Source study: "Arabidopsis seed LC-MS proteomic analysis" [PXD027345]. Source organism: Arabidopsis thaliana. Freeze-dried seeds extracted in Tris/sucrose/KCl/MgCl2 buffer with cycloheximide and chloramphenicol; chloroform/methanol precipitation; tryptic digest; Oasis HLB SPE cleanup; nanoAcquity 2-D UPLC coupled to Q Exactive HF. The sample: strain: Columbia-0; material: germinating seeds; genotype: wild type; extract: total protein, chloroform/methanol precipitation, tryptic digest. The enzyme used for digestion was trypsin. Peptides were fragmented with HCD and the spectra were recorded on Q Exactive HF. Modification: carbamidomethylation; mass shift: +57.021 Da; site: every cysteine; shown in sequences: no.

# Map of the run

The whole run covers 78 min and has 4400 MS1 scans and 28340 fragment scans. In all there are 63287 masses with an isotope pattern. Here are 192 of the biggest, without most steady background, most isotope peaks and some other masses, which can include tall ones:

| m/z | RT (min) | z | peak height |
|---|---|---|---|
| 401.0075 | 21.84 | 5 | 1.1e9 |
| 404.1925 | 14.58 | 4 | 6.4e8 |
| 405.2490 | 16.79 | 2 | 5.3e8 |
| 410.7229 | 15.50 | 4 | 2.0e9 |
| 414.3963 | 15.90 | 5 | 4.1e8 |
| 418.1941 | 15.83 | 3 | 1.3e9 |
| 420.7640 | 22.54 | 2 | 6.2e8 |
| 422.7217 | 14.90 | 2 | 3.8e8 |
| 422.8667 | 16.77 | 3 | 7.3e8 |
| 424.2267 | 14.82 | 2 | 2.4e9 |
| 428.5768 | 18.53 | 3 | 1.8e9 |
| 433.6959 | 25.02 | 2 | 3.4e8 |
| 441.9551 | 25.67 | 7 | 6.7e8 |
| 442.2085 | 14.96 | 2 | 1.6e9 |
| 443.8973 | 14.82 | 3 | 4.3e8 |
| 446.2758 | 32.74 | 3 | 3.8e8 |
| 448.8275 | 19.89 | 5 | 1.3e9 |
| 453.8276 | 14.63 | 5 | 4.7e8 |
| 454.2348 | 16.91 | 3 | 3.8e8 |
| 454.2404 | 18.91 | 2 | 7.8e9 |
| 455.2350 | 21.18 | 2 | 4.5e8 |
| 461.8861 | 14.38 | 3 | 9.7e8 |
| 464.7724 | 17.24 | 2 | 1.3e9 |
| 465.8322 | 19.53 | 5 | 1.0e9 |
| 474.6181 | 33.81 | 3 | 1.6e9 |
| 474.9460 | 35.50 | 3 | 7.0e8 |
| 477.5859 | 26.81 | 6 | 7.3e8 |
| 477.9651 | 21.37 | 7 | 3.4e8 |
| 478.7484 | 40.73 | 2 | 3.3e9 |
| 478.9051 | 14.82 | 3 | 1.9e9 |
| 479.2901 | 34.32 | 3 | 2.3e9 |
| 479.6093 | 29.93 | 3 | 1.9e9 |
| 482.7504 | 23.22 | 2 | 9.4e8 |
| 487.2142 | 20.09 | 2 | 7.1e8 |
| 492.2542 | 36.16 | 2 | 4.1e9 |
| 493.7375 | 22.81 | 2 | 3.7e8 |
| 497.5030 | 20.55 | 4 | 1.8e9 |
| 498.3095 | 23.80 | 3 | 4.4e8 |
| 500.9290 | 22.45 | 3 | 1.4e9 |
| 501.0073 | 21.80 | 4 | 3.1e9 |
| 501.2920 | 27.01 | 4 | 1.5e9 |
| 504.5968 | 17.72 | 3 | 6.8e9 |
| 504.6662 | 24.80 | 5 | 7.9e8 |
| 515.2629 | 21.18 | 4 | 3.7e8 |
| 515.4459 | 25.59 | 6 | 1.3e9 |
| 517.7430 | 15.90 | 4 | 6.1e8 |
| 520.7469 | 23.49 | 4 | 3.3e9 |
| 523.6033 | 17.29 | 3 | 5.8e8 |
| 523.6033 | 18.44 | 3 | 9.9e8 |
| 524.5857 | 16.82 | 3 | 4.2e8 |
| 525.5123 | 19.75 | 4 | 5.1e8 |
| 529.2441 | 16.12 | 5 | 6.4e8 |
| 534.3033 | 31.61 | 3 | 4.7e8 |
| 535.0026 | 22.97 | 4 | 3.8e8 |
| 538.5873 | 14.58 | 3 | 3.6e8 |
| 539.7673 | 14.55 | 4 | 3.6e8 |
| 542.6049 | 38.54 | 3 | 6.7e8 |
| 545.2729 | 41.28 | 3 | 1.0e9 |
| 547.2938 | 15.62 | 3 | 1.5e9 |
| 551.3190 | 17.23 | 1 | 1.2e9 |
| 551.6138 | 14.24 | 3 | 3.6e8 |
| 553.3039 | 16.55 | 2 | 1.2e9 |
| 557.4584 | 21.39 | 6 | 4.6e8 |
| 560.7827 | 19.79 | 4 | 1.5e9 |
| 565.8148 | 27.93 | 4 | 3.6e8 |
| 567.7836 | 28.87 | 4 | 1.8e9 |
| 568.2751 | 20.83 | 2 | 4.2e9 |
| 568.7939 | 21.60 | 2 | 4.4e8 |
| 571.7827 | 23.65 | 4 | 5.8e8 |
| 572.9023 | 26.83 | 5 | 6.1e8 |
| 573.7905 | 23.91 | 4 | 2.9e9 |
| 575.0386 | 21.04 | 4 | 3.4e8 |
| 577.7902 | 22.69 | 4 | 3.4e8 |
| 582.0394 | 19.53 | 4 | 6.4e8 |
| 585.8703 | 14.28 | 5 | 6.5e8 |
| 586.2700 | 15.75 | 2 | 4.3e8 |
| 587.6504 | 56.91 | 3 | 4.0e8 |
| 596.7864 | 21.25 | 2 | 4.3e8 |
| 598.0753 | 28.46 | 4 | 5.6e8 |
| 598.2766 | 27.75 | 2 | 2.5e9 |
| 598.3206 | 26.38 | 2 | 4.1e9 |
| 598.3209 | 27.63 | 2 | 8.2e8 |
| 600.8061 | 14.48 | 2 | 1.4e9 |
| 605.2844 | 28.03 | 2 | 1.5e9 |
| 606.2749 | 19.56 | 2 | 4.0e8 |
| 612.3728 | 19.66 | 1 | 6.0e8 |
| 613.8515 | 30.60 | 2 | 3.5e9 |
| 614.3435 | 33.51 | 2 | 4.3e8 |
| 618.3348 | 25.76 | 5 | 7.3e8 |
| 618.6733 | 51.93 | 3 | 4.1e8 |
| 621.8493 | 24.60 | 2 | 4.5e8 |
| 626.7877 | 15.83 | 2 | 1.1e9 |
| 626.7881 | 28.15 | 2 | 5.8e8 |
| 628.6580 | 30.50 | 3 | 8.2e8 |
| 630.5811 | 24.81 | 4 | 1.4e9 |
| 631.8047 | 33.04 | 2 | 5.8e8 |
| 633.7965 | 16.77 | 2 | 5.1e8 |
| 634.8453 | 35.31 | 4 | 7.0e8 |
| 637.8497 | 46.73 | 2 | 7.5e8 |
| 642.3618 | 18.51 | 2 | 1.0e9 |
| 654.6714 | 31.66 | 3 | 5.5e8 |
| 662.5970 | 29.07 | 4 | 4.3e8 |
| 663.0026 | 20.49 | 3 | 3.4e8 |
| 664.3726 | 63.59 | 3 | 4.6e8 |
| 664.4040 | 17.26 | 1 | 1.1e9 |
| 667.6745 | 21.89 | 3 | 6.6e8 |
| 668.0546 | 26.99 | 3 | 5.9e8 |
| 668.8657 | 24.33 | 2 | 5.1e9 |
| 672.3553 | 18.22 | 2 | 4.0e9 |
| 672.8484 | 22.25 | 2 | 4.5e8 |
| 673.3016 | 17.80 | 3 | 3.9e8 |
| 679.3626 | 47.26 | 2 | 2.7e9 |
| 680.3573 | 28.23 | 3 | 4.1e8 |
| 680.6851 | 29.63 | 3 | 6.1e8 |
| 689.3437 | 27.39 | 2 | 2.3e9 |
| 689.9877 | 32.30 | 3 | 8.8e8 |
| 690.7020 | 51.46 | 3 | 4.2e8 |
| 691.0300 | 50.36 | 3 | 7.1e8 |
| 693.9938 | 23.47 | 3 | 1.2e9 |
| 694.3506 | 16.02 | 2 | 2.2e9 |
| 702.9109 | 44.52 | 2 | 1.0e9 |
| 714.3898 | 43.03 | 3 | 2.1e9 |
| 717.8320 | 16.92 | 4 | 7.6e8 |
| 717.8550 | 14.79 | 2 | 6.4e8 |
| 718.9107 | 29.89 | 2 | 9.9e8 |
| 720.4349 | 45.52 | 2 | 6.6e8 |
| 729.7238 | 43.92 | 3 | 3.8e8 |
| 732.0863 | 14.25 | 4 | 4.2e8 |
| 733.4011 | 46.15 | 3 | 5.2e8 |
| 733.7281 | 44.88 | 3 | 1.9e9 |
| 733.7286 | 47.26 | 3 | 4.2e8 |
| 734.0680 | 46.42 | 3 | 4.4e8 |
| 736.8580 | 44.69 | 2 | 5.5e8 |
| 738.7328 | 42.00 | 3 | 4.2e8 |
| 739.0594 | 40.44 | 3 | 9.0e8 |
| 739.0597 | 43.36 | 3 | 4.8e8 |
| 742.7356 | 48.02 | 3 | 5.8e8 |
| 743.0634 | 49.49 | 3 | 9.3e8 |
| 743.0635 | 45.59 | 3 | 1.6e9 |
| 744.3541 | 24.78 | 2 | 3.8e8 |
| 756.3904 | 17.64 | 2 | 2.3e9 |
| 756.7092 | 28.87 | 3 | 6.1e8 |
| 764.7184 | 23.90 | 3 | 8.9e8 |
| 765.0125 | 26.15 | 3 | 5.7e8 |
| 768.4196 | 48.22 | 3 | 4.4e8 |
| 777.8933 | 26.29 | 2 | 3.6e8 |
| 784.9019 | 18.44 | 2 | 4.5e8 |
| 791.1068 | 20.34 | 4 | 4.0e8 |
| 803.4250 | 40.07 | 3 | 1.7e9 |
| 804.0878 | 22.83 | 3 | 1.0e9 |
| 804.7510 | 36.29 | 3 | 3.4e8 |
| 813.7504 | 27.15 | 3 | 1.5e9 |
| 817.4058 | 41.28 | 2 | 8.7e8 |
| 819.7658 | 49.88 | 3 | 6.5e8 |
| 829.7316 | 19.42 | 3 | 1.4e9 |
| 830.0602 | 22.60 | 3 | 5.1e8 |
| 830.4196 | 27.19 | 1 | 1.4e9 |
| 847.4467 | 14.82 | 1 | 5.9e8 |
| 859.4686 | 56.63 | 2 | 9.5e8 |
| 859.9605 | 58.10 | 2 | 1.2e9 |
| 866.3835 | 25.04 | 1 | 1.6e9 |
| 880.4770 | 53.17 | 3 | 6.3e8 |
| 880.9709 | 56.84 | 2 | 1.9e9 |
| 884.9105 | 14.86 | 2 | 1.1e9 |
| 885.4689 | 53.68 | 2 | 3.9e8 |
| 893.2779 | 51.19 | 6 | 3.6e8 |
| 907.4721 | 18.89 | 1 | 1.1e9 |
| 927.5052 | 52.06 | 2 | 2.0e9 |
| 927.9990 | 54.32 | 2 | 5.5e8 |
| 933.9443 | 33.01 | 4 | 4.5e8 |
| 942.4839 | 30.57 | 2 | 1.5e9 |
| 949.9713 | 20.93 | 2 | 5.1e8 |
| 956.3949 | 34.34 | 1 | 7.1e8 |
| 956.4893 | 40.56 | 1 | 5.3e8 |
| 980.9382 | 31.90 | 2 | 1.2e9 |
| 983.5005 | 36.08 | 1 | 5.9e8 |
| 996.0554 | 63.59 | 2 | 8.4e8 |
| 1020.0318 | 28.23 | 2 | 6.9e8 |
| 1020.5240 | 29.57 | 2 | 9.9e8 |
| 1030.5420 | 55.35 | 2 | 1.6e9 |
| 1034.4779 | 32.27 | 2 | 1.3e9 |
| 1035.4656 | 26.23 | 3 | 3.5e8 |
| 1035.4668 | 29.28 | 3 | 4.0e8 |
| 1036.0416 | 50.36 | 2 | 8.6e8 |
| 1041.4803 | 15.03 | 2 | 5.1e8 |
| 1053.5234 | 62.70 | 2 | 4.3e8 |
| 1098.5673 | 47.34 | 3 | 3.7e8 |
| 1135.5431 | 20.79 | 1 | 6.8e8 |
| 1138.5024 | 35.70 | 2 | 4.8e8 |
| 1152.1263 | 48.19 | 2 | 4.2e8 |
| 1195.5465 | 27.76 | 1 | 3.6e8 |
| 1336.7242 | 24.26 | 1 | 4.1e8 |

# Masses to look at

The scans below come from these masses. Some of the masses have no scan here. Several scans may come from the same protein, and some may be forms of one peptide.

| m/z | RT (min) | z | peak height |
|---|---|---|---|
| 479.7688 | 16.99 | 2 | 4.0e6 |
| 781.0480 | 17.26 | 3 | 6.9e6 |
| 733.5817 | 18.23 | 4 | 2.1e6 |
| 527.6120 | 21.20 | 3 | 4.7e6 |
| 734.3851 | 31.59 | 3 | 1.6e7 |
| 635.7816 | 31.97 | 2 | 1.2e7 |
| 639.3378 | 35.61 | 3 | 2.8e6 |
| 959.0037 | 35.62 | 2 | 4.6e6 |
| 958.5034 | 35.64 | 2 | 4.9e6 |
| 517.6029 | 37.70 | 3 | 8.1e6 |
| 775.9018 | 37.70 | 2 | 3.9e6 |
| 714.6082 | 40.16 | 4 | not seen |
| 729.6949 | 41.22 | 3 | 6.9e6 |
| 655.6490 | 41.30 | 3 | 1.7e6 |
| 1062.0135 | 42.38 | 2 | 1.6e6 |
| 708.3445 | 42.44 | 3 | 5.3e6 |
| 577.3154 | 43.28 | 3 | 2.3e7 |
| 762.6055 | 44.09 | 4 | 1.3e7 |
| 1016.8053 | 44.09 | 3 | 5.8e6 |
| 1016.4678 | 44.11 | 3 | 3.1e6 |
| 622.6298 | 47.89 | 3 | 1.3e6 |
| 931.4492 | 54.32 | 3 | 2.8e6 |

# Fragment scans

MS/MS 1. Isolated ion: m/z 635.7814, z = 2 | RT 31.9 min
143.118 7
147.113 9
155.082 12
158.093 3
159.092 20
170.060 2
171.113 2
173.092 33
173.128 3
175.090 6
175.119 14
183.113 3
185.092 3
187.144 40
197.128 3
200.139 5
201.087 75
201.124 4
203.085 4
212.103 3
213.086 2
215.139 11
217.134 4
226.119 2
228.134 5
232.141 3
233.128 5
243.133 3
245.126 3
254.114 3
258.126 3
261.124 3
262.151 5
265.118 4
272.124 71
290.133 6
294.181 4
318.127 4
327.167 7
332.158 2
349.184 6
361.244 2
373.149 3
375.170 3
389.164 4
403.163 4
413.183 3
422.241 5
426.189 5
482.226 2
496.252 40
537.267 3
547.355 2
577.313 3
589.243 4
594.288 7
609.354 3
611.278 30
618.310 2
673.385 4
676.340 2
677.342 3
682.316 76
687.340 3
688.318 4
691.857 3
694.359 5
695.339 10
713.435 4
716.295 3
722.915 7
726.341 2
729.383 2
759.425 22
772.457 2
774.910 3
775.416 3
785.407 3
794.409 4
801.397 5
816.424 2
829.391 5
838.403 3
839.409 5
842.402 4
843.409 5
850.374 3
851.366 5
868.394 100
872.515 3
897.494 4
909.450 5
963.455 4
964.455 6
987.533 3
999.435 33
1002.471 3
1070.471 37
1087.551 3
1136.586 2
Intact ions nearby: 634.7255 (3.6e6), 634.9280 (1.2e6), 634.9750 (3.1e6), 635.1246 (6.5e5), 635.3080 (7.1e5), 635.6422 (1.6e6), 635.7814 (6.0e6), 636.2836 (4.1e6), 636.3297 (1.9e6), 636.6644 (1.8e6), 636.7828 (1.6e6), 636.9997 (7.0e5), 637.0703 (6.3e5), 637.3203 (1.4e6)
Suggested sequence: AEAMWADFSSR [very strong]
Protein: Protein ADP-ribosyltransferase PARP3 (PARP3, Q9FK91)
Fragment annotation: 175.119: y1 | 262.151: y2 | 349.184: y3 | 496.252: y4 | 611.278: y5 | 682.316: y6 | 868.394: y7 | 999.435: y8 | 1070.471: y9 | 201.087: b2 | 272.124: b3 | 403.163: b4 | 589.243: b5 | 158.093: y1-NH3 | 245.126: y2-NH3 | 332.158: y3-NH3 | 851.366: y7-NH3 | 426.189: y7-NH3(2+) | 254.114: b3-H2O | 173.092: a2 | 375.170: a4 | 175.090: int. AM-CO | 203.085: int. AM | 290.133: int. MW-CO | 318.127: int. MW | 373.149: int. WAD | 389.164: int. AMW | 159.092: imm(W)

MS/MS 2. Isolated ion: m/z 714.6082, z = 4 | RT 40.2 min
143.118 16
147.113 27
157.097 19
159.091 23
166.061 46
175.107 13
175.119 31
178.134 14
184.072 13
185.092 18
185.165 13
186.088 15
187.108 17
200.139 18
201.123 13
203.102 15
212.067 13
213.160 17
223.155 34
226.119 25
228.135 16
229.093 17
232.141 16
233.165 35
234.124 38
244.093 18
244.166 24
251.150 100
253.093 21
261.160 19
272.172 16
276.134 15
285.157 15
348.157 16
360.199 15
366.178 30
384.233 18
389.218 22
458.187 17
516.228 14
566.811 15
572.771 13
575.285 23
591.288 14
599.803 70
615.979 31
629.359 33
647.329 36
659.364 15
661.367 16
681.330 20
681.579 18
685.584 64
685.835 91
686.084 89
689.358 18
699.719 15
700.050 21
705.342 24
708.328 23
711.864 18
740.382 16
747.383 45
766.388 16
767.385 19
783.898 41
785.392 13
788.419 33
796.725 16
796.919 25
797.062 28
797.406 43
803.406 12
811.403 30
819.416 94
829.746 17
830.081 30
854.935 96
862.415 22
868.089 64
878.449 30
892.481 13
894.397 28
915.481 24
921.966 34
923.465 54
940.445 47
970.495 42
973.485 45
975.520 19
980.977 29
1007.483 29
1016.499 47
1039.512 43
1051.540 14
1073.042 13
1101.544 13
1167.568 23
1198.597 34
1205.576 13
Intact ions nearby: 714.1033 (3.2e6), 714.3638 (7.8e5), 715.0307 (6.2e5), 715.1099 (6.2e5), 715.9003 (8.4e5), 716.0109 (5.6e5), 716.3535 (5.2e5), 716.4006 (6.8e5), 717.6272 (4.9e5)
Suggested sequence: LHDVNELADHAASAFETVRDINTASR with an M+3 precursor [very strong]
Protein: Protein ADP-ribosyltransferase PARP3 (PARP3, Q9FK91)
Fragment annotation: 175.119: y1 | 661.367: y6 | 566.811: y10(2+) | 740.382: y13(2+) | 783.898: y14(2+) | 819.416: y15(2+) | 854.935: y16(2+) | 923.465: y17(2+) | 615.979: y17(3+) | 980.977: y18(2+) | 1016.499: y19(2+) | 1073.042: y20(2+) | 796.725: y22(3+) | 829.746: y23(3+) | 868.089: y24(3+) | 685.584: y25(4+) | 251.150: b2 | 366.178: b3 | 708.328: b6 | 1007.483: b9 | 572.771: b10(2+) | 803.406: b7-H2O | 223.155: a2 | 348.157: int. AFE | 458.187: int. DVNE | 685.835: y25(4+) 13C | 686.084: y25(4+) 13C2 | 797.062: y22(3+) 13C | 830.081: y23(3+) 13C

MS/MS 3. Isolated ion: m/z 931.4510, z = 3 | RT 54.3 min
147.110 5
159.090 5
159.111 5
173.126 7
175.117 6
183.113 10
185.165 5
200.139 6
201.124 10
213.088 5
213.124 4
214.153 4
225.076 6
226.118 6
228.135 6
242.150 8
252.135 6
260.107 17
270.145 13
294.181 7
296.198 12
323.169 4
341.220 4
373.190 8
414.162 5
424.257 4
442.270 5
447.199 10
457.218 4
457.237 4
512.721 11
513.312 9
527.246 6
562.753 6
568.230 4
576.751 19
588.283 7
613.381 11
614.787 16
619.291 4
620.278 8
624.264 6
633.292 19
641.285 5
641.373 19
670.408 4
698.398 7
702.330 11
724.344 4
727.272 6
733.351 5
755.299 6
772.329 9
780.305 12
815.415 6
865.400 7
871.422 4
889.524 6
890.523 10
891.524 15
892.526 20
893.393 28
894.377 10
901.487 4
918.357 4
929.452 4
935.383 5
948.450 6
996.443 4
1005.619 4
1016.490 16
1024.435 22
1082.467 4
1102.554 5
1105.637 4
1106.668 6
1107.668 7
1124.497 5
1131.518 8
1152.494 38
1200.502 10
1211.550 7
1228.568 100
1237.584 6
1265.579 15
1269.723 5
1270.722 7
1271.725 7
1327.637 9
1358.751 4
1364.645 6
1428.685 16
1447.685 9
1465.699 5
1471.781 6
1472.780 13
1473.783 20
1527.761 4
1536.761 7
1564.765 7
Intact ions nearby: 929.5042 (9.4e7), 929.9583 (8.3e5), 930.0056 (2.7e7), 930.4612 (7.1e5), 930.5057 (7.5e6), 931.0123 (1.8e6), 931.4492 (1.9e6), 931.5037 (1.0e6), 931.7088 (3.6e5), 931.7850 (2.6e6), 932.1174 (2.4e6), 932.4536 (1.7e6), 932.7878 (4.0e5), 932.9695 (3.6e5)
Suggested sequence: GRNEYCIMQLVTVPDSNLNMYFK [very strong]
Protein: Protein ADP-ribosyltransferase PARP3 (PARP3, Q9FK91)
Fragment annotation: 147.110: y1 | 294.181: y2 | 588.283: y4 | 702.330: y5 | 815.415: y6 | 929.452: y7 | 1016.490: y8 | 1131.518: y9 | 1228.568: y10 | 614.787: y10(2+) | 1327.637: y11 | 1428.685: y12 | 1527.761: y13 | 457.218: b4 | 620.278: b5 | 780.305: b6 | 893.393: b7 | 447.199: b7(2+) | 1024.435: b8 | 512.721: b8(2+) | 1152.494: b9 | 576.751: b9(2+) | 1265.579: b10 | 633.292: b10(2+) | 1364.645: b11 | 1465.699: b12 | 733.351: b12(2+) | 1564.765: b13 | 1211.550: y10-NH3 | 1447.685: b12-H2O | 724.344: b12-H2O(2+) | 865.400: a7 | 996.443: a8 | 1124.497: a9 | 1237.584: a10 | 1536.761: a13 | 183.113: int. VT-H2O | 200.139: int. NL-CO | 201.124: int. VT | 213.088: int. PD | 228.135: int. NL | 242.150: int. QL | 260.107: int. MQ | 341.220: int. QLV | 373.190: int. IMQ | 414.162: int. PDSN | 527.246: int. PDSNL | 568.230: int. YCIM | 641.285: int. PDSNLN

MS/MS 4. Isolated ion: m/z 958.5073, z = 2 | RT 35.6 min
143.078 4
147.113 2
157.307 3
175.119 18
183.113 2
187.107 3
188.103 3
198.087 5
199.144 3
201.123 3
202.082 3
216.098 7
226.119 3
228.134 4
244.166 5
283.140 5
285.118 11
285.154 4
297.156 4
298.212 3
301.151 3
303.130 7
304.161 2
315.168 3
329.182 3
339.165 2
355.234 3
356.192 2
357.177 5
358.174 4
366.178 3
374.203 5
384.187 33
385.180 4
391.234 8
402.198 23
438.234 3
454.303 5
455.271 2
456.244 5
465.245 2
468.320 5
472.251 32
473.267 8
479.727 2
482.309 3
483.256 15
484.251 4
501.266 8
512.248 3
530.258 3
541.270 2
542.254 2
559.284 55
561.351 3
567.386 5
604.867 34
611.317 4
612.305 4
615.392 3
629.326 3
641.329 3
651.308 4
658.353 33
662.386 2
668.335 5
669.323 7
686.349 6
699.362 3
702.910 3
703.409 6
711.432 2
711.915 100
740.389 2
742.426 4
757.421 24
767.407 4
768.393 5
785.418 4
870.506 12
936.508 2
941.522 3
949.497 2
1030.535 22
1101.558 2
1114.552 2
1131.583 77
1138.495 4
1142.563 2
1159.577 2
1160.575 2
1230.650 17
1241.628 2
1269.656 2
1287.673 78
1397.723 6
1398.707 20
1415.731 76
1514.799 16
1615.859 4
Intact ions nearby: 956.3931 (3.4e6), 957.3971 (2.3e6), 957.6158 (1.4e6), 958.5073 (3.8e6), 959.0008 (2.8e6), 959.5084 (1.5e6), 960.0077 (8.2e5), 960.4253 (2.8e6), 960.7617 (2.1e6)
Suggested sequence: VSNTVQGVTCLVVSPAER [very strong]
Protein: Protein ADP-ribosyltransferase PARP3 (PARP3, Q9FK91)
Fragment annotation: 175.119: y1 | 304.161: y2 | 472.251: y4 | 559.284: y5 | 658.353: y6 | 757.421: y7 | 870.506: y8 | 1030.535: y9 | 1131.583: y10 | 1230.650: y11 | 1287.673: y12 | 1415.731: y13 | 1514.799: y14 | 1615.859: y15 | 187.107: b2 | 301.151: b3 | 402.198: b4 | 501.266: b5 | 629.326: b6 | 686.349: b7 | 785.418: b8 | 1159.577: b11 | 358.174: y3-NH3 | 541.270: y5-H2O | 542.254: y5-NH3 | 641.329: y6-NH3 | 740.389: y7-NH3 | 1114.552: y10-NH3 | 1269.656: y12-H2O | 1397.723: y13-H2O | 1398.707: y13-NH3 | 699.362: y13-H2O(2+) | 283.140: b3-H2O | 384.187: b4-H2O | 483.256: b5-H2O | 611.317: b6-H2O | 612.305: b6-NH3 | 668.335: b7-H2O | 669.323: b7-NH3 | 767.407: b8-H2O | 768.393: b8-NH3 | 1241.628: b12-NH3 | 374.203: a4 | 949.497: precursor-H2O(2+) | 183.113: int. TV-H2O | 188.103: int. NT-CO | 198.087: int. NT-H2O | 199.144: int. VV | 201.123: int. TV | 202.082: int. SN | 216.098: int. NT | 228.134: int. VQ | 285.118: int. SNT-H2O | 285.154: int. VQG | 297.156: int. NTV-H2O | 303.130: int. SNT | 315.168: int. NTV | 329.182: int. TVQ | 1160.575: b11 13C

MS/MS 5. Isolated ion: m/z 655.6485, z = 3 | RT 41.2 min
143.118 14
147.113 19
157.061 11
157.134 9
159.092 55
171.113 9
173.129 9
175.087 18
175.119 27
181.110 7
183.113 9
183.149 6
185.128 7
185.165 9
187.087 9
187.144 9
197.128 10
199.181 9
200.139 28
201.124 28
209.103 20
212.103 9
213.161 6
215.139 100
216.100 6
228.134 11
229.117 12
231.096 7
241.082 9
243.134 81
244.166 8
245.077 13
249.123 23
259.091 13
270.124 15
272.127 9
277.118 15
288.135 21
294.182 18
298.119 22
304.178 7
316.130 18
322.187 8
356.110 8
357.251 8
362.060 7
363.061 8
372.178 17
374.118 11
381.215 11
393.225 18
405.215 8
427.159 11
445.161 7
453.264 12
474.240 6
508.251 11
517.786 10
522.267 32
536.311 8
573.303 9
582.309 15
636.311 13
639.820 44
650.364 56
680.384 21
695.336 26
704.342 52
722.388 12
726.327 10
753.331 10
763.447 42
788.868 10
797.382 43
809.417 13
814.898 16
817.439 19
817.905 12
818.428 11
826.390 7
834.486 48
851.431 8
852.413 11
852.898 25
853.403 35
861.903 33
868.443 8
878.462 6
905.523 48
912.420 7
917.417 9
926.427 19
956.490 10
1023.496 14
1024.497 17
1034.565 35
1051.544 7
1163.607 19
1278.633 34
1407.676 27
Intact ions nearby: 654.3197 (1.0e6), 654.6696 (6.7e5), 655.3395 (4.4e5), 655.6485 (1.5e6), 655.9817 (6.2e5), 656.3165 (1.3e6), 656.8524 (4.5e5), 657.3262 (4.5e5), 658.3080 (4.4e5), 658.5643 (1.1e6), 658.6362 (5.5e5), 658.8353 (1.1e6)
Suggested sequence: LEEWEDEEAAIKEFAR [very strong]
Protein: Protein ADP-ribosyltransferase PARP3 (PARP3, Q9FK91)
Fragment annotation: 175.119: y1 | 393.225: y3 | 522.267: y4 | 650.364: y5 | 763.447: y6 | 834.486: y7 | 905.523: y8 | 453.264: y8(2+) | 1034.565: y9 | 517.786: y9(2+) | 1163.607: y10 | 582.309: y10(2+) | 1278.633: y11 | 639.820: y11(2+) | 1407.676: y12 | 704.342: y12(2+) | 797.382: y13(2+) | 861.903: y14(2+) | 926.427: y15(2+) | 243.134: b2 | 372.178: b3 | 573.303: y10-H2O(2+) | 695.336: y12-H2O(2+) | 788.868: y13-NH3(2+) | 852.898: y14-H2O(2+) | 917.417: y15-H2O(2+) | 215.139: a2 | 157.134: int. AI-CO | 185.128: int. AI | 231.096: int. EE-CO | 241.082: int. EE-H2O | 245.077: int. ED | 249.123: int. EF-CO | 259.091: int. EE | 272.127: int. EAA | 277.118: int. EF | 288.135: int. EW-CO | 298.119: int. EW-H2O | 316.130: int. EW | 356.110: int. EDE-H2O | 374.118: int. EDE | 405.215: int. KEF | 159.092: imm(W) | 853.403: y14-H2O(2+) 13C

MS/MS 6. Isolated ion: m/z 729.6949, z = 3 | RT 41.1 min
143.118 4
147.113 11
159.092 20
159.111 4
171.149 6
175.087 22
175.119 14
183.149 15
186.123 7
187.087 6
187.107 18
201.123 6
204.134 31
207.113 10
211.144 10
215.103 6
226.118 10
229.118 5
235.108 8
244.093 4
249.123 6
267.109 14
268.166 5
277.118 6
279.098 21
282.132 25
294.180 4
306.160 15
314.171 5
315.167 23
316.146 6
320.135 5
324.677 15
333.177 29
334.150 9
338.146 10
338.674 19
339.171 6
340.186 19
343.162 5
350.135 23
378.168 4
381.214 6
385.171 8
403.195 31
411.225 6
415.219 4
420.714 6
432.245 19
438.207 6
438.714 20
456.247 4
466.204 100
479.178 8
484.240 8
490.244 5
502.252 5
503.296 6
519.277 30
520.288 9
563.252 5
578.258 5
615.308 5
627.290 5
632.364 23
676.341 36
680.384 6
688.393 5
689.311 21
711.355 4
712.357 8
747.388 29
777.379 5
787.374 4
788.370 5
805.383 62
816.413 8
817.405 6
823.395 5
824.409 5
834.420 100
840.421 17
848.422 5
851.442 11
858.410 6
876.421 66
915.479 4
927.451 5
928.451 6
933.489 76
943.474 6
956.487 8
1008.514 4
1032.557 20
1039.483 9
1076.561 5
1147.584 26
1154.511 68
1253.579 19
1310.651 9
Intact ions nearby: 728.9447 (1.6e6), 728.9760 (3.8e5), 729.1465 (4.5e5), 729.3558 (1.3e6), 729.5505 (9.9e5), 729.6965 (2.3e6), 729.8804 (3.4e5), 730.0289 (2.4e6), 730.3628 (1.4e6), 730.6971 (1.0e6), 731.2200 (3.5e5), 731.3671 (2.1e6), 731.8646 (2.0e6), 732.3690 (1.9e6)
Suggested sequence: HEAQPLEAYDVVSDLSVEGK with an M+1 precursor [very strong]
Protein: Protein ADP-ribosyltransferase PARP3 (PARP3, Q9FK91)
Fragment annotation: 147.113: y1 | 204.134: y2 | 333.177: y3 | 432.245: y4 | 519.277: y5 | 632.364: y6 | 747.388: y7 | 834.420: y8 | 933.489: y9 | 1032.557: y10 | 1147.584: y11 | 1310.651: y12 | 267.109: b2 | 338.146: b3 | 466.204: b4 | 563.252: b5 | 282.132: b5(2+) | 676.341: b6 | 338.674: b6(2+) | 805.383: b7 | 403.195: b7(2+) | 876.421: b8 | 438.714: b8(2+) | 1039.483: b9 | 1154.511: b10 | 1253.579: b11 | 627.290: b11(2+) | 927.451: b17(2+) | 186.123: y2-H2O | 187.107: y2-NH3 | 315.167: y3-H2O | 415.219: y4-NH3 | 502.252: y5-NH3 | 816.413: y8-H2O | 915.479: y9-H2O | 320.135: b3-H2O | 787.374: b7-H2O | 858.410: b8-H2O | 438.207: a4 | 848.422: a8 | 183.149: int. PL-CO | 201.123: int. LS | 207.113: int. AY-CO | 211.144: int. PL | 215.103: int. DV | 226.118: int. QP | 229.118: int. DL | 235.108: int. AY | 279.098: int. YD | 314.171: int. LEA | 340.186: int. PLE | 350.135: int. AYD | 378.168: int. YDV | 411.225: int. PLEA | 479.178: int. EAYD | 689.311: int. PLEAYD

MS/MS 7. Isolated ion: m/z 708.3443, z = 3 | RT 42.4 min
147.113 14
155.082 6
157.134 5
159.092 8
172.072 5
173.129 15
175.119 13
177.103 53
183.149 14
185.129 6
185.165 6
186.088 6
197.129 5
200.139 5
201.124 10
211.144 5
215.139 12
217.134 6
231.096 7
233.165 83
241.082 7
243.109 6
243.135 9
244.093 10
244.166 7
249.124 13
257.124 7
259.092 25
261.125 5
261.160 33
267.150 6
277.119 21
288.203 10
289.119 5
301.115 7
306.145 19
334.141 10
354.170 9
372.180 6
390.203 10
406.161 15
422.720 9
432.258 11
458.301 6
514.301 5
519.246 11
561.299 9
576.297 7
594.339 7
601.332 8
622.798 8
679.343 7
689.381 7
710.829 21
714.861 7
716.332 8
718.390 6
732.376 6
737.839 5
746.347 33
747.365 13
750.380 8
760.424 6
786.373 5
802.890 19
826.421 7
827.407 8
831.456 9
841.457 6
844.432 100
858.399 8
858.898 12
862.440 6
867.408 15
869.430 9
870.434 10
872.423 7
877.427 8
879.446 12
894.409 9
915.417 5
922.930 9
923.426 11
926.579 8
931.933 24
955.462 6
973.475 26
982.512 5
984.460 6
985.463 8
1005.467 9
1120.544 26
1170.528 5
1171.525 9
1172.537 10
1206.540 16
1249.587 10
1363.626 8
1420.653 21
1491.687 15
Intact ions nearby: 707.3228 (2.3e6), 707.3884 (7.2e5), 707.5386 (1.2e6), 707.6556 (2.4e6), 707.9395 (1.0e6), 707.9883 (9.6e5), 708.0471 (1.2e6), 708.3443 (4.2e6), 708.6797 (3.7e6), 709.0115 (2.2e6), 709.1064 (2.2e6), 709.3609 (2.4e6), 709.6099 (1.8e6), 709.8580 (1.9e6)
Suggested sequence: LFEEIAGNEFEPWEREK [very strong]
Protein: Protein ADP-ribosyltransferase PARP3 (PARP3, Q9FK91)
Fragment annotation: 147.113: y1 | 432.258: y3 | 561.299: y4 | 844.432: y6 | 422.720: y6(2+) | 973.475: y7 | 1120.544: y8 | 1249.587: y9 | 1363.626: y10 | 1420.653: y11 | 710.829: y11(2+) | 1491.687: y12 | 746.347: y12(2+) | 802.890: y13(2+) | 867.408: y14(2+) | 931.933: y15(2+) | 1005.467: y16(2+) | 261.160: b2 | 390.203: b3 | 519.246: b4 | 826.421: y6-H2O | 827.407: y6-NH3 | 955.462: y7-H2O | 737.839: y12-NH3(2+) | 858.399: y14-H2O(2+) | 858.898: y14-NH3(2+) | 922.930: y15-H2O(2+) | 923.426: y15-NH3(2+) | 985.463: b9-H2O | 233.165: a2 | 157.134: int. IA-CO | 172.072: int. GN | 185.129: int. IA | 215.139: int. EI-CO | 231.096: int. EE-CO | 241.082: int. EE-H2O | 243.109: int. AGN | 243.135: int. EI | 244.093: int. NE | 249.124: int. FE-CO | 259.092: int. EE | 277.119: int. FE | 301.115: int. GNE | 372.180: int. EEI | 406.161: int. FEE | 159.092: imm(W)

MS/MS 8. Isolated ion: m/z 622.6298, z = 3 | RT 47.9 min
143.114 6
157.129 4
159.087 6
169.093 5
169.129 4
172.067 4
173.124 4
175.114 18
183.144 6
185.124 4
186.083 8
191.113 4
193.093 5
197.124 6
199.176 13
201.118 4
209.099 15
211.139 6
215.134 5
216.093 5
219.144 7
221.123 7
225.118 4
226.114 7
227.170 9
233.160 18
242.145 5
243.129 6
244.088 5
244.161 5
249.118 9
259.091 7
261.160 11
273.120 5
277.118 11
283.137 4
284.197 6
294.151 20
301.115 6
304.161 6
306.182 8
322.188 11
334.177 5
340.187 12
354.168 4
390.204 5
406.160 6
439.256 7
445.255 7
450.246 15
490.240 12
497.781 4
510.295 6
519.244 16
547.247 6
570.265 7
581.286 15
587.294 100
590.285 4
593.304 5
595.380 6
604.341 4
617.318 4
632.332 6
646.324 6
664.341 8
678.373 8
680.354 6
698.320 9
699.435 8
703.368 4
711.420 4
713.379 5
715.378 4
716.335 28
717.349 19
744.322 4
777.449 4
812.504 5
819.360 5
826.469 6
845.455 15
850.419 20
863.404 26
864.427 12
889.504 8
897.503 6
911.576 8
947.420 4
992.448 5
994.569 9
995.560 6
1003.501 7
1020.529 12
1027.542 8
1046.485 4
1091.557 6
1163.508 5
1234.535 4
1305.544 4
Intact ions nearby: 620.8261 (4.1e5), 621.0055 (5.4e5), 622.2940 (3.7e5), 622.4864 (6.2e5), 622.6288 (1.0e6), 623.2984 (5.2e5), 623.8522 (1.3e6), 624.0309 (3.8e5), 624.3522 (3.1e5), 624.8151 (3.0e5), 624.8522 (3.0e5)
Relative to scan 7, this peptide measures about 257.14 Da lighter. The peaks in common include scan 7's b2, b3 and b4. Moved by the same mass, divided by the ion's charge: scan 7's y4 to 304.161 (y2 here), y6 to 587.294 (y4 here), y6(2+) to 294.151 (y4(2+) here), y7 to 716.335 (y5 here), y8 to 863.404 (y6 here).
Suggested sequence: LFEEIAGNEFEPWER [very strong]
Protein: Protein ADP-ribosyltransferase PARP3 (PARP3, Q9FK91)
Fragment annotation: 304.161: y2 | 490.240: y3 | 587.294: y4 | 294.151: y4(2+) | 716.335: y5 | 863.404: y6 | 992.448: y7 | 1163.508: y9 | 1234.535: y10 | 261.160: b2 | 390.204: b3 | 519.244: b4 | 632.332: b5 | 703.368: b6 | 570.265: y4-NH3 | 698.320: y5-H2O | 301.115: int. GNE | 406.160: int. FEE

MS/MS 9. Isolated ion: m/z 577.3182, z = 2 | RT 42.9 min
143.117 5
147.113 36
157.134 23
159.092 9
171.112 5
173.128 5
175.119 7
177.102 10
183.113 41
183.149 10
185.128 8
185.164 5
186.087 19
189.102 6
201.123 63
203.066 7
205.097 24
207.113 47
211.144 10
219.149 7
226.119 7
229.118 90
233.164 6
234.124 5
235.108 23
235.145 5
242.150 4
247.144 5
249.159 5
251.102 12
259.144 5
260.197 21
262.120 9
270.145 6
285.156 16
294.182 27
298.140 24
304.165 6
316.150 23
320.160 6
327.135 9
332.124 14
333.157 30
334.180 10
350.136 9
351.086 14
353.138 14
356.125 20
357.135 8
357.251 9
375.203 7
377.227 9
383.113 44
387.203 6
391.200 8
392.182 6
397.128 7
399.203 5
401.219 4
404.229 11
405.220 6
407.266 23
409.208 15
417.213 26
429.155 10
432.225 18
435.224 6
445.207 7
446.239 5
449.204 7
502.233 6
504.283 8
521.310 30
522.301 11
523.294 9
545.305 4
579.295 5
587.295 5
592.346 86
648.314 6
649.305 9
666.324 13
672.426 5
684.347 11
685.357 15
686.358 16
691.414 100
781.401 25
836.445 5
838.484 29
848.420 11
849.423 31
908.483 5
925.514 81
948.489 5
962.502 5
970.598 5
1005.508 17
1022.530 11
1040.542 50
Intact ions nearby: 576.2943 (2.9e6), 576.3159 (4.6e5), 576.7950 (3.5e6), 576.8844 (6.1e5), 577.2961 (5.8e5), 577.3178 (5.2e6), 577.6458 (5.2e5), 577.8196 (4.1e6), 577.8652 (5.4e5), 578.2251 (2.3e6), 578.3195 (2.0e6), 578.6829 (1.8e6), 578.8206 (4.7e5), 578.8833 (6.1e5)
Suggested sequence: LDSFVANFIK [very strong]
Protein: Protein ADP-ribosyltransferase PARP3 (PARP3, Q9FK91)
Fragment annotation: 147.113: y1 | 260.197: y2 | 407.266: y3 | 521.310: y4 | 592.346: y5 | 691.414: y6 | 838.484: y7 | 925.514: y8 | 1040.542: y9 | 229.118: b2 | 316.150: b3 | 504.283: y4-NH3 | 908.483: y8-NH3 | 1022.530: y9-H2O | 298.140: b3-H2O | 445.207: b4-H2O | 201.123: a2 | 143.117: int. VA-CO | 171.112: int. VA | 186.087: int. AN | 203.066: int. DS | 207.113: int. SF-CO | 219.149: int. FV-CO | 234.124: int. NF-CO | 235.108: int. SF | 247.144: int. FV | 262.120: int. NF | 285.156: int. VAN | 332.124: int. DSF-H2O | 333.157: int. ANF | 350.136: int. DSF | 375.203: int. NFI | 432.225: int. FVAN | 446.239: int. ANFI | 449.204: int. DSFV
Further peaks fit a co-eluting peptide: FGVYYIDFK, 2+, precursor 576.29. Ions: 205.097: b2 | 294.182: y2 | 304.165: b3 | 409.208: y3 | 685.357: y5 | 848.420: y6

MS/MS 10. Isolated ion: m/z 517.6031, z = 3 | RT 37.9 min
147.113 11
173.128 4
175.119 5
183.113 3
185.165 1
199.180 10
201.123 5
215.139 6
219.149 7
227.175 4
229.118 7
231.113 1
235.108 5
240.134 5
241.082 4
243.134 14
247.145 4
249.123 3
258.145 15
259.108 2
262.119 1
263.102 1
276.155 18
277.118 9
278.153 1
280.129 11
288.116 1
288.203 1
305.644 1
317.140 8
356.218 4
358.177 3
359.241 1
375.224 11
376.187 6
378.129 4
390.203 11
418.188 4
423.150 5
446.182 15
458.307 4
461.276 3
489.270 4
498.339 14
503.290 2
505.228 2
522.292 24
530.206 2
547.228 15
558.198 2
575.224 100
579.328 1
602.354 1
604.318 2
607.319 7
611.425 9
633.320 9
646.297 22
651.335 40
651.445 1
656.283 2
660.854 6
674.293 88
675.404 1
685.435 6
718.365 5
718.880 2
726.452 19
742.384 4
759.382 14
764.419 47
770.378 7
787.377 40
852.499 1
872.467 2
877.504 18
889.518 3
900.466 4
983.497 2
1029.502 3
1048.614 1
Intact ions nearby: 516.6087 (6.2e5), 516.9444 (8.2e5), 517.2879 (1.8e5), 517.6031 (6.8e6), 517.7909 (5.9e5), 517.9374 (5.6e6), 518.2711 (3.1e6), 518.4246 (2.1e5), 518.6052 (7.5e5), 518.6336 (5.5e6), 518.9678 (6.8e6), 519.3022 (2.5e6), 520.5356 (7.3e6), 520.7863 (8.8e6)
Suggested sequence: RCEEVLLEFVEK [very strong]
Protein: Protein ADP-ribosyltransferase PARP3 (PARP3, Q9FK91)
Fragment annotation: 147.113: y1 | 276.155: y2 | 375.224: y3 | 522.292: y4 | 651.335: y5 | 764.419: y6 | 877.504: y7 | 317.140: b2 | 446.182: b3 | 575.224: b4 | 288.116: b4(2+) | 674.293: b5 | 787.377: b6 | 900.466: b7 | 1029.502: b8 | 258.145: y2-H2O | 633.320: y5-H2O | 558.198: b4-NH3 | 656.283: b5-H2O | 418.188: a3 | 547.228: a4 | 646.297: a5 | 759.382: a6 | 872.467: a7 | 199.180: int. LL-CO | 201.123: int. EV-CO | 215.139: int. LE-CO | 219.149: int. FV-CO | 227.175: int. LL | 229.118: int. EV | 243.134: int. LE | 247.145: int. FV | 249.123: int. EF-CO | 259.108: int. EF-H2O | 277.118: int. EF | 356.218: int. LLE | 358.177: int. EFV-H2O | 376.187: int. EFV | 390.203: int. LEF | 489.270: int. LEFV | 503.290: int. LLEF | 505.228: int. EFVE

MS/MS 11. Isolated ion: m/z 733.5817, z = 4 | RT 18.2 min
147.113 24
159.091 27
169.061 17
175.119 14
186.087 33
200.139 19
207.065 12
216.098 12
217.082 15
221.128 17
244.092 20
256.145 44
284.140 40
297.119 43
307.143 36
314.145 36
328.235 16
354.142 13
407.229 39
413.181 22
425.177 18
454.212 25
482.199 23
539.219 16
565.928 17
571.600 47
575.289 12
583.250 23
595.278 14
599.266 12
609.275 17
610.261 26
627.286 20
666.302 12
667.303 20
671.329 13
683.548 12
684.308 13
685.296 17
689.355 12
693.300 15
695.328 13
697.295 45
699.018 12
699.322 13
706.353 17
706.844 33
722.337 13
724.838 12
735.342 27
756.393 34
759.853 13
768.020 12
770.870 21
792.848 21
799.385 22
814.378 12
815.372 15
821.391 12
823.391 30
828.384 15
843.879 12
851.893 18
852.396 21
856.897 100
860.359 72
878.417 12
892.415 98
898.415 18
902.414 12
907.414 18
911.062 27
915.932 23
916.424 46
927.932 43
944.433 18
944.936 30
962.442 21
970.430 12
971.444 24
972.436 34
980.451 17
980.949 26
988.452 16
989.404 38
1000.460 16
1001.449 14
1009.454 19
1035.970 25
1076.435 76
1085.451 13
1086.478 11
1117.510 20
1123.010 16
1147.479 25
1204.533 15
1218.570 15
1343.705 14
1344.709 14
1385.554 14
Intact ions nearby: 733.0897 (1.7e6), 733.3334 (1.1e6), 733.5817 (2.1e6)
Suggested sequence: KAKPENDDGRSVN[+0.9840]GAGDAASEYNEFCK with an M+1 precursor [strong]
Protein: Protein ADP-ribosyltransferase PARP3 (PARP3, Q9FK91)
Fragment annotation: 147.113: y1 | 307.143: y2 | 454.212: y3 | 583.250: y4 | 697.295: y5 | 860.359: y6 | 989.404: y7 | 1076.435: y8 | 1147.479: y9 | 911.062: y25(3+) | 683.548: y25(4+) | 200.139: b2 | 328.235: b3 | 706.844: b13(2+) | 770.870: b15(2+) | 799.385: b16(2+) | 856.897: b17(2+) | 571.600: b17(3+) | 892.415: b18(2+) | 595.278: b18(3+) | 927.932: b19(2+) | 971.444: b20(2+) | 1035.970: b21(2+) | 1117.510: b22(2+) | 962.442: b20-H2O(2+) | 186.087: int. GAG | 216.098: int. EN-CO | 217.082: int. SE | 244.092: int. EN

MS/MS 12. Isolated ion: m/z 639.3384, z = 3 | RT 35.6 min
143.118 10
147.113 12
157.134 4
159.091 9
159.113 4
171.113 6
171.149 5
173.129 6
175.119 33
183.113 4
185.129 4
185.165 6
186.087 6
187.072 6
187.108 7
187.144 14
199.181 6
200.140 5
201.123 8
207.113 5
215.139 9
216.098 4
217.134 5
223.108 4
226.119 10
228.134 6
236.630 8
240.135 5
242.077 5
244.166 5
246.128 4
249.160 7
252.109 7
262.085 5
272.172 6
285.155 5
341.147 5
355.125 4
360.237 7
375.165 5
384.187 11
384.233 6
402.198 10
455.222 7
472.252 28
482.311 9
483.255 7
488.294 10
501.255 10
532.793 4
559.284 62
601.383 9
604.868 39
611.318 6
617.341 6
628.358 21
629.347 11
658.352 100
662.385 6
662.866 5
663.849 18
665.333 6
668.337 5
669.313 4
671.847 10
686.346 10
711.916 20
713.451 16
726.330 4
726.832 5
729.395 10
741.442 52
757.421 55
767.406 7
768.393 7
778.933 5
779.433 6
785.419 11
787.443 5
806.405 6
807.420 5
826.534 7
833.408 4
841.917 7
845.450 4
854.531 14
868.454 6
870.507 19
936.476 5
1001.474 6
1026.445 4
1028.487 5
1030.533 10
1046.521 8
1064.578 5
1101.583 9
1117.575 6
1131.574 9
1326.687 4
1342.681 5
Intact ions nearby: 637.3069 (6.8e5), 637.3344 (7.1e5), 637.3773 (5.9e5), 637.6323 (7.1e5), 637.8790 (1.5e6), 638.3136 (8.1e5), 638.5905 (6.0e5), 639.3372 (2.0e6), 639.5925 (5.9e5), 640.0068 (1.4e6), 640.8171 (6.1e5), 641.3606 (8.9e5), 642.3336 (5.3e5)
The same neutral mass as scan 4, in a different charge state and at about the same time. Recurring here: that scan's y1, y4, y5, y6, y7, y8, y9 and y10.
Suggested sequence: VSNTVQGVTCLVVSPAER [very strong]
Protein: Protein ADP-ribosyltransferase PARP3 (PARP3, Q9FK91)
Fragment annotation: 175.119: y1 | 472.252: y4 | 236.630: y4(2+) | 559.284: y5 | 658.352: y6 | 757.421: y7 | 870.507: y8 | 1030.533: y9 | 1131.574: y10 | 187.108: b2 | 402.198: b4 | 686.346: b7 | 785.419: b8 | 455.222: y4-NH3 | 384.187: b4-H2O | 483.255: b5-H2O | 611.318: b6-H2O | 668.337: b7-H2O | 767.406: b8-H2O | 768.393: b8-NH3 | 868.454: b9-H2O | 1028.487: b10-H2O | 159.113: a2 | 173.129: int. TV-CO | 183.113: int. TV-H2O | 186.087: int. QG | 200.140: int. VQ-CO | 201.123: int. TV | 216.098: int. NT | 228.134: int. VQ | 262.085: int. TC | 285.155: int. VQG

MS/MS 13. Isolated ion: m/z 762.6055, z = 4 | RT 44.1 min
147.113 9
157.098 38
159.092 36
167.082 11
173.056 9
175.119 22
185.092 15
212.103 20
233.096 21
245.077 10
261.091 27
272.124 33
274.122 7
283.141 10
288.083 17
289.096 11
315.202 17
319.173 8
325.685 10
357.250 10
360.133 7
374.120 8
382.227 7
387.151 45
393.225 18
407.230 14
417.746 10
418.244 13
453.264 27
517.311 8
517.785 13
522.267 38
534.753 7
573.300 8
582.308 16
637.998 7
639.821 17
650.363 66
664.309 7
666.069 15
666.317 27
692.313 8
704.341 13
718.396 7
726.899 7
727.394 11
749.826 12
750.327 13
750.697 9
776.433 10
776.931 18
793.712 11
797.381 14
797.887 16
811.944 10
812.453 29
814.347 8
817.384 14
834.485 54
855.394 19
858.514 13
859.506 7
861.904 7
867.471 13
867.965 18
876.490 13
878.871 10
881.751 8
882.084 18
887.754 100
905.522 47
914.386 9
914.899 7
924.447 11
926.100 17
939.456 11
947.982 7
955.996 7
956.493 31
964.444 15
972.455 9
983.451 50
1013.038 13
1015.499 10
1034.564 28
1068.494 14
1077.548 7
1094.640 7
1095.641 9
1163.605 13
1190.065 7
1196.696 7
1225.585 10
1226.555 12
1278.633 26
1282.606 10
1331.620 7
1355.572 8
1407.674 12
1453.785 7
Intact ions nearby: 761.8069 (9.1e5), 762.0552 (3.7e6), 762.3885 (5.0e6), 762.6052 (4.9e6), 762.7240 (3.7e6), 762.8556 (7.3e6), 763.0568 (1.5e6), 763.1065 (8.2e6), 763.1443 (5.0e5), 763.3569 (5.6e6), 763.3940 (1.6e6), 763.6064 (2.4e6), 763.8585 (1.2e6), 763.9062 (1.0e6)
Against scan 5, the neutral mass is about 1082.47 Da heavier. The peaks in common include that scan's y10, y10(2+), y11, y11(2+), y12, y12(2+), y13(2+) and y14(2+).
Suggested sequence: VGDDPNAEERLEEWEDEEAAIKEFAR [very strong]
Protein: Protein ADP-ribosyltransferase PARP3 (PARP3, Q9FK91)
Fragment annotation: 175.119: y1 | 393.225: y3 | 522.267: y4 | 650.363: y5 | 325.685: y5(2+) | 382.227: y6(2+) | 834.485: y7 | 417.746: y7(2+) | 905.522: y8 | 453.264: y8(2+) | 1034.564: y9 | 517.785: y9(2+) | 1163.605: y10 | 582.308: y10(2+) | 1278.633: y11 | 639.821: y11(2+) | 1407.674: y12 | 704.341: y12(2+) | 797.381: y13(2+) | 861.904: y14(2+) | 750.697: y18(3+) | 1190.065: y19(2+) | 793.712: y19(3+) | 1225.585: y20(2+) | 817.384: y20(3+) | 1282.606: y21(2+) | 855.394: y21(3+) | 887.754: y22(3+) | 926.100: y23(3+) | 964.444: y24(3+) | 983.451: y25(3+) | 157.098: b2 | 272.124: b3 | 387.151: b4 | 573.300: y10-H2O(2+) | 173.056: int. GD | 212.103: int. PN | 245.077: int. ED | 283.141: int. PNA | 288.083: int. GDD | 374.120: int. EDE | 159.092: imm(W) | 797.887: y13(2+) 13C

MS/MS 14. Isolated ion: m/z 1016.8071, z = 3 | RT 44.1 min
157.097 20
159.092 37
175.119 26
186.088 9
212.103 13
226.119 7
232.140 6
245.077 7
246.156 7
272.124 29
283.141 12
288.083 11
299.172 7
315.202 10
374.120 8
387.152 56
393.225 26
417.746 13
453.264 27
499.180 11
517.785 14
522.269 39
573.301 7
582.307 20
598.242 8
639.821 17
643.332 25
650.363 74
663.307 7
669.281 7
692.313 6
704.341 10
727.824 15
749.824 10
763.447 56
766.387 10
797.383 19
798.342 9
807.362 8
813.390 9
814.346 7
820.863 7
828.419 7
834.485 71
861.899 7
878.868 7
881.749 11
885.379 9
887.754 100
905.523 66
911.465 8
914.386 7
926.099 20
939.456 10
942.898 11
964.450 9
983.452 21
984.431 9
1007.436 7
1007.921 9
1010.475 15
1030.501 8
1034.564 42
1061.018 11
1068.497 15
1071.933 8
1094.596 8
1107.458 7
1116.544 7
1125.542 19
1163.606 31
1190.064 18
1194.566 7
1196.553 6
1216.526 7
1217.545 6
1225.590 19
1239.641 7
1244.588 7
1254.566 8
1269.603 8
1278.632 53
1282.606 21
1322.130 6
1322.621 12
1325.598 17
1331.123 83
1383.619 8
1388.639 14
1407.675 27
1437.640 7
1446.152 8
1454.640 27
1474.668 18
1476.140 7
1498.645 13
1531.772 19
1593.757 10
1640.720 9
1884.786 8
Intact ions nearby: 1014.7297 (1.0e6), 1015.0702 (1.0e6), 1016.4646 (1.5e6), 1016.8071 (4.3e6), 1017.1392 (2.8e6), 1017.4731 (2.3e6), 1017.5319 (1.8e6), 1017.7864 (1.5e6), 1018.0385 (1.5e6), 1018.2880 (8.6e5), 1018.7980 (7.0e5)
Suggested sequence: VGDDPNAEERLEEWEDEEAAIKEFAR with an M+1 precursor [very strong]
Protein: Protein ADP-ribosyltransferase PARP3 (PARP3, Q9FK91)
Fragment annotation: 175.119: y1 | 246.156: y2 | 393.225: y3 | 522.269: y4 | 650.363: y5 | 763.447: y6 | 834.485: y7 | 417.746: y7(2+) | 905.523: y8 | 453.264: y8(2+) | 1034.564: y9 | 517.785: y9(2+) | 1163.606: y10 | 582.307: y10(2+) | 1278.632: y11 | 639.821: y11(2+) | 1407.675: y12 | 704.341: y12(2+) | 1593.757: y13 | 797.383: y13(2+) | 861.899: y14(2+) | 1061.018: y17(2+) | 1125.542: y18(2+) | 1190.064: y19(2+) | 1282.606: y21(2+) | 1331.123: y22(2+) | 1388.639: y23(2+) | 926.099: y23(3+) | 1446.152: y24(2+) | 1474.668: y25(2+) | 983.452: y25(3+) | 157.097: b2 | 272.124: b3 | 387.152: b4 | 598.242: b6 | 669.281: b7 | 1196.553: b11 | 1325.598: b12 | 663.307: b12(2+) | 1454.640: b13 | 727.824: b13(2+) | 1640.720: b14 | 820.863: b14(2+) | 885.379: b15(2+) | 1884.786: b16 | 942.898: b16(2+) | 1071.933: b18(2+) | 1107.458: b19(2+) | 573.301: y10-H2O(2+) | 1322.130: y22-H2O(2+) | 1322.621: y22-NH3(2+) | 1254.566: b22-H2O(2+) | 186.088: int. NA | 212.103: int. PN | 245.077: int. ED | 283.141: int. PNA | 288.083: int. GDD | 374.120: int. EDE | 159.092: imm(W)

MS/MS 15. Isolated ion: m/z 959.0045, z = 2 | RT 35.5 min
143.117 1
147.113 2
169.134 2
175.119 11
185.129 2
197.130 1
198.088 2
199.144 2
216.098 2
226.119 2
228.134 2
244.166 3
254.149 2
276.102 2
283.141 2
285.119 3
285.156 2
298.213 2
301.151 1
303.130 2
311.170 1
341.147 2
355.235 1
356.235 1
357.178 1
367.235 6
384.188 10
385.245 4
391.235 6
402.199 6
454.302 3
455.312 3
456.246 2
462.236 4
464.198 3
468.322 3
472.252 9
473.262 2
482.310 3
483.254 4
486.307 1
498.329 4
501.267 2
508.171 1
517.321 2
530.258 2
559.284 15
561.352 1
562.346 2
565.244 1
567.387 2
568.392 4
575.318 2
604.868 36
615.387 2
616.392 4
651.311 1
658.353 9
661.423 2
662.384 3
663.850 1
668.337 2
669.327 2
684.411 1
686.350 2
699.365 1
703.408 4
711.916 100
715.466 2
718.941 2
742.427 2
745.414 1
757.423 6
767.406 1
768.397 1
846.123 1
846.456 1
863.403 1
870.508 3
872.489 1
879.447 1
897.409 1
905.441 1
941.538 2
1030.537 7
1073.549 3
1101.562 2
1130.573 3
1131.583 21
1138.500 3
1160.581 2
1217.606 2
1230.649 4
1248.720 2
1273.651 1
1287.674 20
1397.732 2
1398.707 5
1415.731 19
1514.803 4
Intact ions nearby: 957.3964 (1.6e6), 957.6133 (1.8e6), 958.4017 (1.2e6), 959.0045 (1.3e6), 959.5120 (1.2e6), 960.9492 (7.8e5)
Suggested sequence: VSNTVQGVTCLVVSPAER with an M+1 precursor [very strong]
Protein: Protein ADP-ribosyltransferase PARP3 (PARP3, Q9FK91)
Fragment annotation: 175.119: y1 | 472.252: y4 | 559.284: y5 | 658.353: y6 | 757.423: y7 | 870.508: y8 | 1030.537: y9 | 1131.583: y10 | 1230.649: y11 | 1287.674: y12 | 1415.731: y13 | 1514.803: y14 | 301.151: b3 | 402.199: b4 | 501.267: b5 | 686.350: b7 | 1397.732: y13-H2O | 1398.707: y13-NH3 | 699.365: y13-H2O(2+) | 283.141: b3-H2O | 384.188: b4-H2O | 483.254: b5-H2O | 668.337: b7-H2O | 669.327: b7-NH3 | 767.406: b8-H2O | 768.397: b8-NH3 | 285.119: int. SNT-H2O | 285.156: int. VQG | 303.130: int. SNT

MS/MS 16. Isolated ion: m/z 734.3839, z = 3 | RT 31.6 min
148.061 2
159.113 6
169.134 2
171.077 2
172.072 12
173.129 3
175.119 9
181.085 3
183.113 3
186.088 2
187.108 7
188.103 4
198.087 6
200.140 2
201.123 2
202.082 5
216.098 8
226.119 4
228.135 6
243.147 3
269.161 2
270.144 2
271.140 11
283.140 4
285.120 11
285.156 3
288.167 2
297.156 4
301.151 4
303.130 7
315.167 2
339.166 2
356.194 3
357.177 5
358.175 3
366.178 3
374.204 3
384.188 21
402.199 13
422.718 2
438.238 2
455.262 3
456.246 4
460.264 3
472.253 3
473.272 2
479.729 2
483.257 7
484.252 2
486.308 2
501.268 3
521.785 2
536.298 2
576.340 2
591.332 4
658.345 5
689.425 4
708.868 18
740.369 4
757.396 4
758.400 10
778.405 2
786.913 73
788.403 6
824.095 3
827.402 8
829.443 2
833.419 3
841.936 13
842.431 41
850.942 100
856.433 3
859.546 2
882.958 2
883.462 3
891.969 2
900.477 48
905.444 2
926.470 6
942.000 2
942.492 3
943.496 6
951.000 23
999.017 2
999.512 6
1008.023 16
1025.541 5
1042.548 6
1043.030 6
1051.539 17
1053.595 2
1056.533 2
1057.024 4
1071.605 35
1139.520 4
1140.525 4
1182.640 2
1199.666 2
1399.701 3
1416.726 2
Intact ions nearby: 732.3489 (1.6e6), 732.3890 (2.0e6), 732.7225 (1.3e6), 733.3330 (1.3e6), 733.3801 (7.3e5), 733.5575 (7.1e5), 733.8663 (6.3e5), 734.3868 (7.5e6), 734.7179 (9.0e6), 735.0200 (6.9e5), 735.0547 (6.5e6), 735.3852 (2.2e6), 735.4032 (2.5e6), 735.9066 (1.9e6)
Compared with scan 4, this peptide measures about 285.13 Da heavier. Recurring here: that scan's b2, b3, b4, b5 and y1. Shifted by that mass: scan 4's y4 to 757.396 (y6 here), y6 to 943.496 (y8 here), y10 to 1416.726 (y12 here).
Suggested sequence: VSNTVQGVTCLVVSPAERER [very strong]
Protein: Protein ADP-ribosyltransferase PARP3 (PARP3, Q9FK91)
Fragment annotation: 175.119: y1 | 460.264: y3 | 757.396: y6 | 422.718: y7(2+) | 943.496: y8 | 472.253: y8(2+) | 521.785: y9(2+) | 658.345: y11(2+) | 1416.726: y12 | 708.868: y12(2+) | 758.400: y13(2+) | 786.913: y14(2+) | 850.942: y15(2+) | 900.477: y16(2+) | 951.000: y17(2+) | 1008.023: y18(2+) | 1051.539: y19(2+) | 187.108: b2 | 301.151: b3 | 402.199: b4 | 501.268: b5 | 740.369: y6-NH3 | 827.402: y7-NH3 | 926.470: y8-NH3 | 1025.541: y9-NH3 | 1399.701: y12-NH3 | 778.405: y14-NH3(2+) | 841.936: y15-H2O(2+) | 842.431: y15-NH3(2+) | 891.969: y16-NH3(2+) | 942.000: y17-H2O(2+) | 942.492: y17-NH3(2+) | 999.017: y18-H2O(2+) | 999.512: y18-NH3(2+) | 1043.030: y19-NH3(2+) | 283.140: b3-H2O | 384.188: b4-H2O | 483.257: b5-H2O | 159.113: a2 | 374.204: a4 | 473.272: a5 | 173.129: int. TV-CO | 183.113: int. TV-H2O | 186.088: int. QG | 188.103: int. NT-CO | 198.087: int. NT-H2O | 200.140: int. VQ-CO | 201.123: int. TV | 202.082: int. SN | 216.098: int. NT | 228.135: int. VQ | 285.120: int. SNT-H2O | 285.156: int. VQG | 297.156: int. NTV-H2O | 303.130: int. SNT | 315.167: int. NTV

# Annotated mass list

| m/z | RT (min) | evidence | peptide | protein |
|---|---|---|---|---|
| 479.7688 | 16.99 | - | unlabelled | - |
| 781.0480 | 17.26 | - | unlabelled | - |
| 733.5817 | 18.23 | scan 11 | KAKPENDDGRSVN[+0.9840]GAGDAASEYNEFCK with an M+1 precursor | PARP3 |
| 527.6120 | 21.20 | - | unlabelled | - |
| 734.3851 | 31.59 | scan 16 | VSNTVQGVTCLVVSPAERER | PARP3 |
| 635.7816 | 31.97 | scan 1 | AEAMWADFSSR | PARP3 |
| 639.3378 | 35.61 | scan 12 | VSNTVQGVTCLVVSPAER | PARP3 |
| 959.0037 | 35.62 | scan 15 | VSNTVQGVTCLVVSPAER with an M+1 precursor | PARP3 |
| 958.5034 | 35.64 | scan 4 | VSNTVQGVTCLVVSPAER | PARP3 |
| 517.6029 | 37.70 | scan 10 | RCEEVLLEFVEK | PARP3 |
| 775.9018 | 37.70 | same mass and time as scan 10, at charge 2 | RCEEVLLEFVEK | PARP3 |
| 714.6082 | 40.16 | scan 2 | LHDVNELADHAASAFETVRDINTASR with an M+3 precursor | PARP3 |
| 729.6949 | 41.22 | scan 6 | HEAQPLEAYDVVSDLSVEGK with an M+1 precursor | PARP3 |
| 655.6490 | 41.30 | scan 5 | LEEWEDEEAAIKEFAR | PARP3 |
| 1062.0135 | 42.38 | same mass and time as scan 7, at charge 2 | LFEEIAGNEFEPWEREK | PARP3 |
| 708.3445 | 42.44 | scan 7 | LFEEIAGNEFEPWEREK | PARP3 |
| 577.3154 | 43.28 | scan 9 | LDSFVANFIK | PARP3 |
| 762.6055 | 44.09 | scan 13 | VGDDPNAEERLEEWEDEEAAIKEFAR | PARP3 |
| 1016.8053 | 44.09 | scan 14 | VGDDPNAEERLEEWEDEEAAIKEFAR with an M+1 precursor | PARP3 |
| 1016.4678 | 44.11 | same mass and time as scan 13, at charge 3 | VGDDPNAEERLEEWEDEEAAIKEFAR | PARP3 |
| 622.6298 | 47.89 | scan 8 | LFEEIAGNEFEPWER | PARP3 |
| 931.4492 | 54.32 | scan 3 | GRNEYCIMQLVTVPDSNLNMYFK | PARP3 |

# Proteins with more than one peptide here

- Scans 1, 2, 3, 4, 5, 6, 7, 8, 9, 10, 11, 12, 13, 14, 15 and 16: 13 peptides of Protein ADP-ribosyltransferase PARP3 (PARP3, Q9FK91). These scans cover residues 39-65, 216-235, 264-283, 345-367, 371-413, 452-461, 495-506, 517-527 and 540-565 of its 814 residues.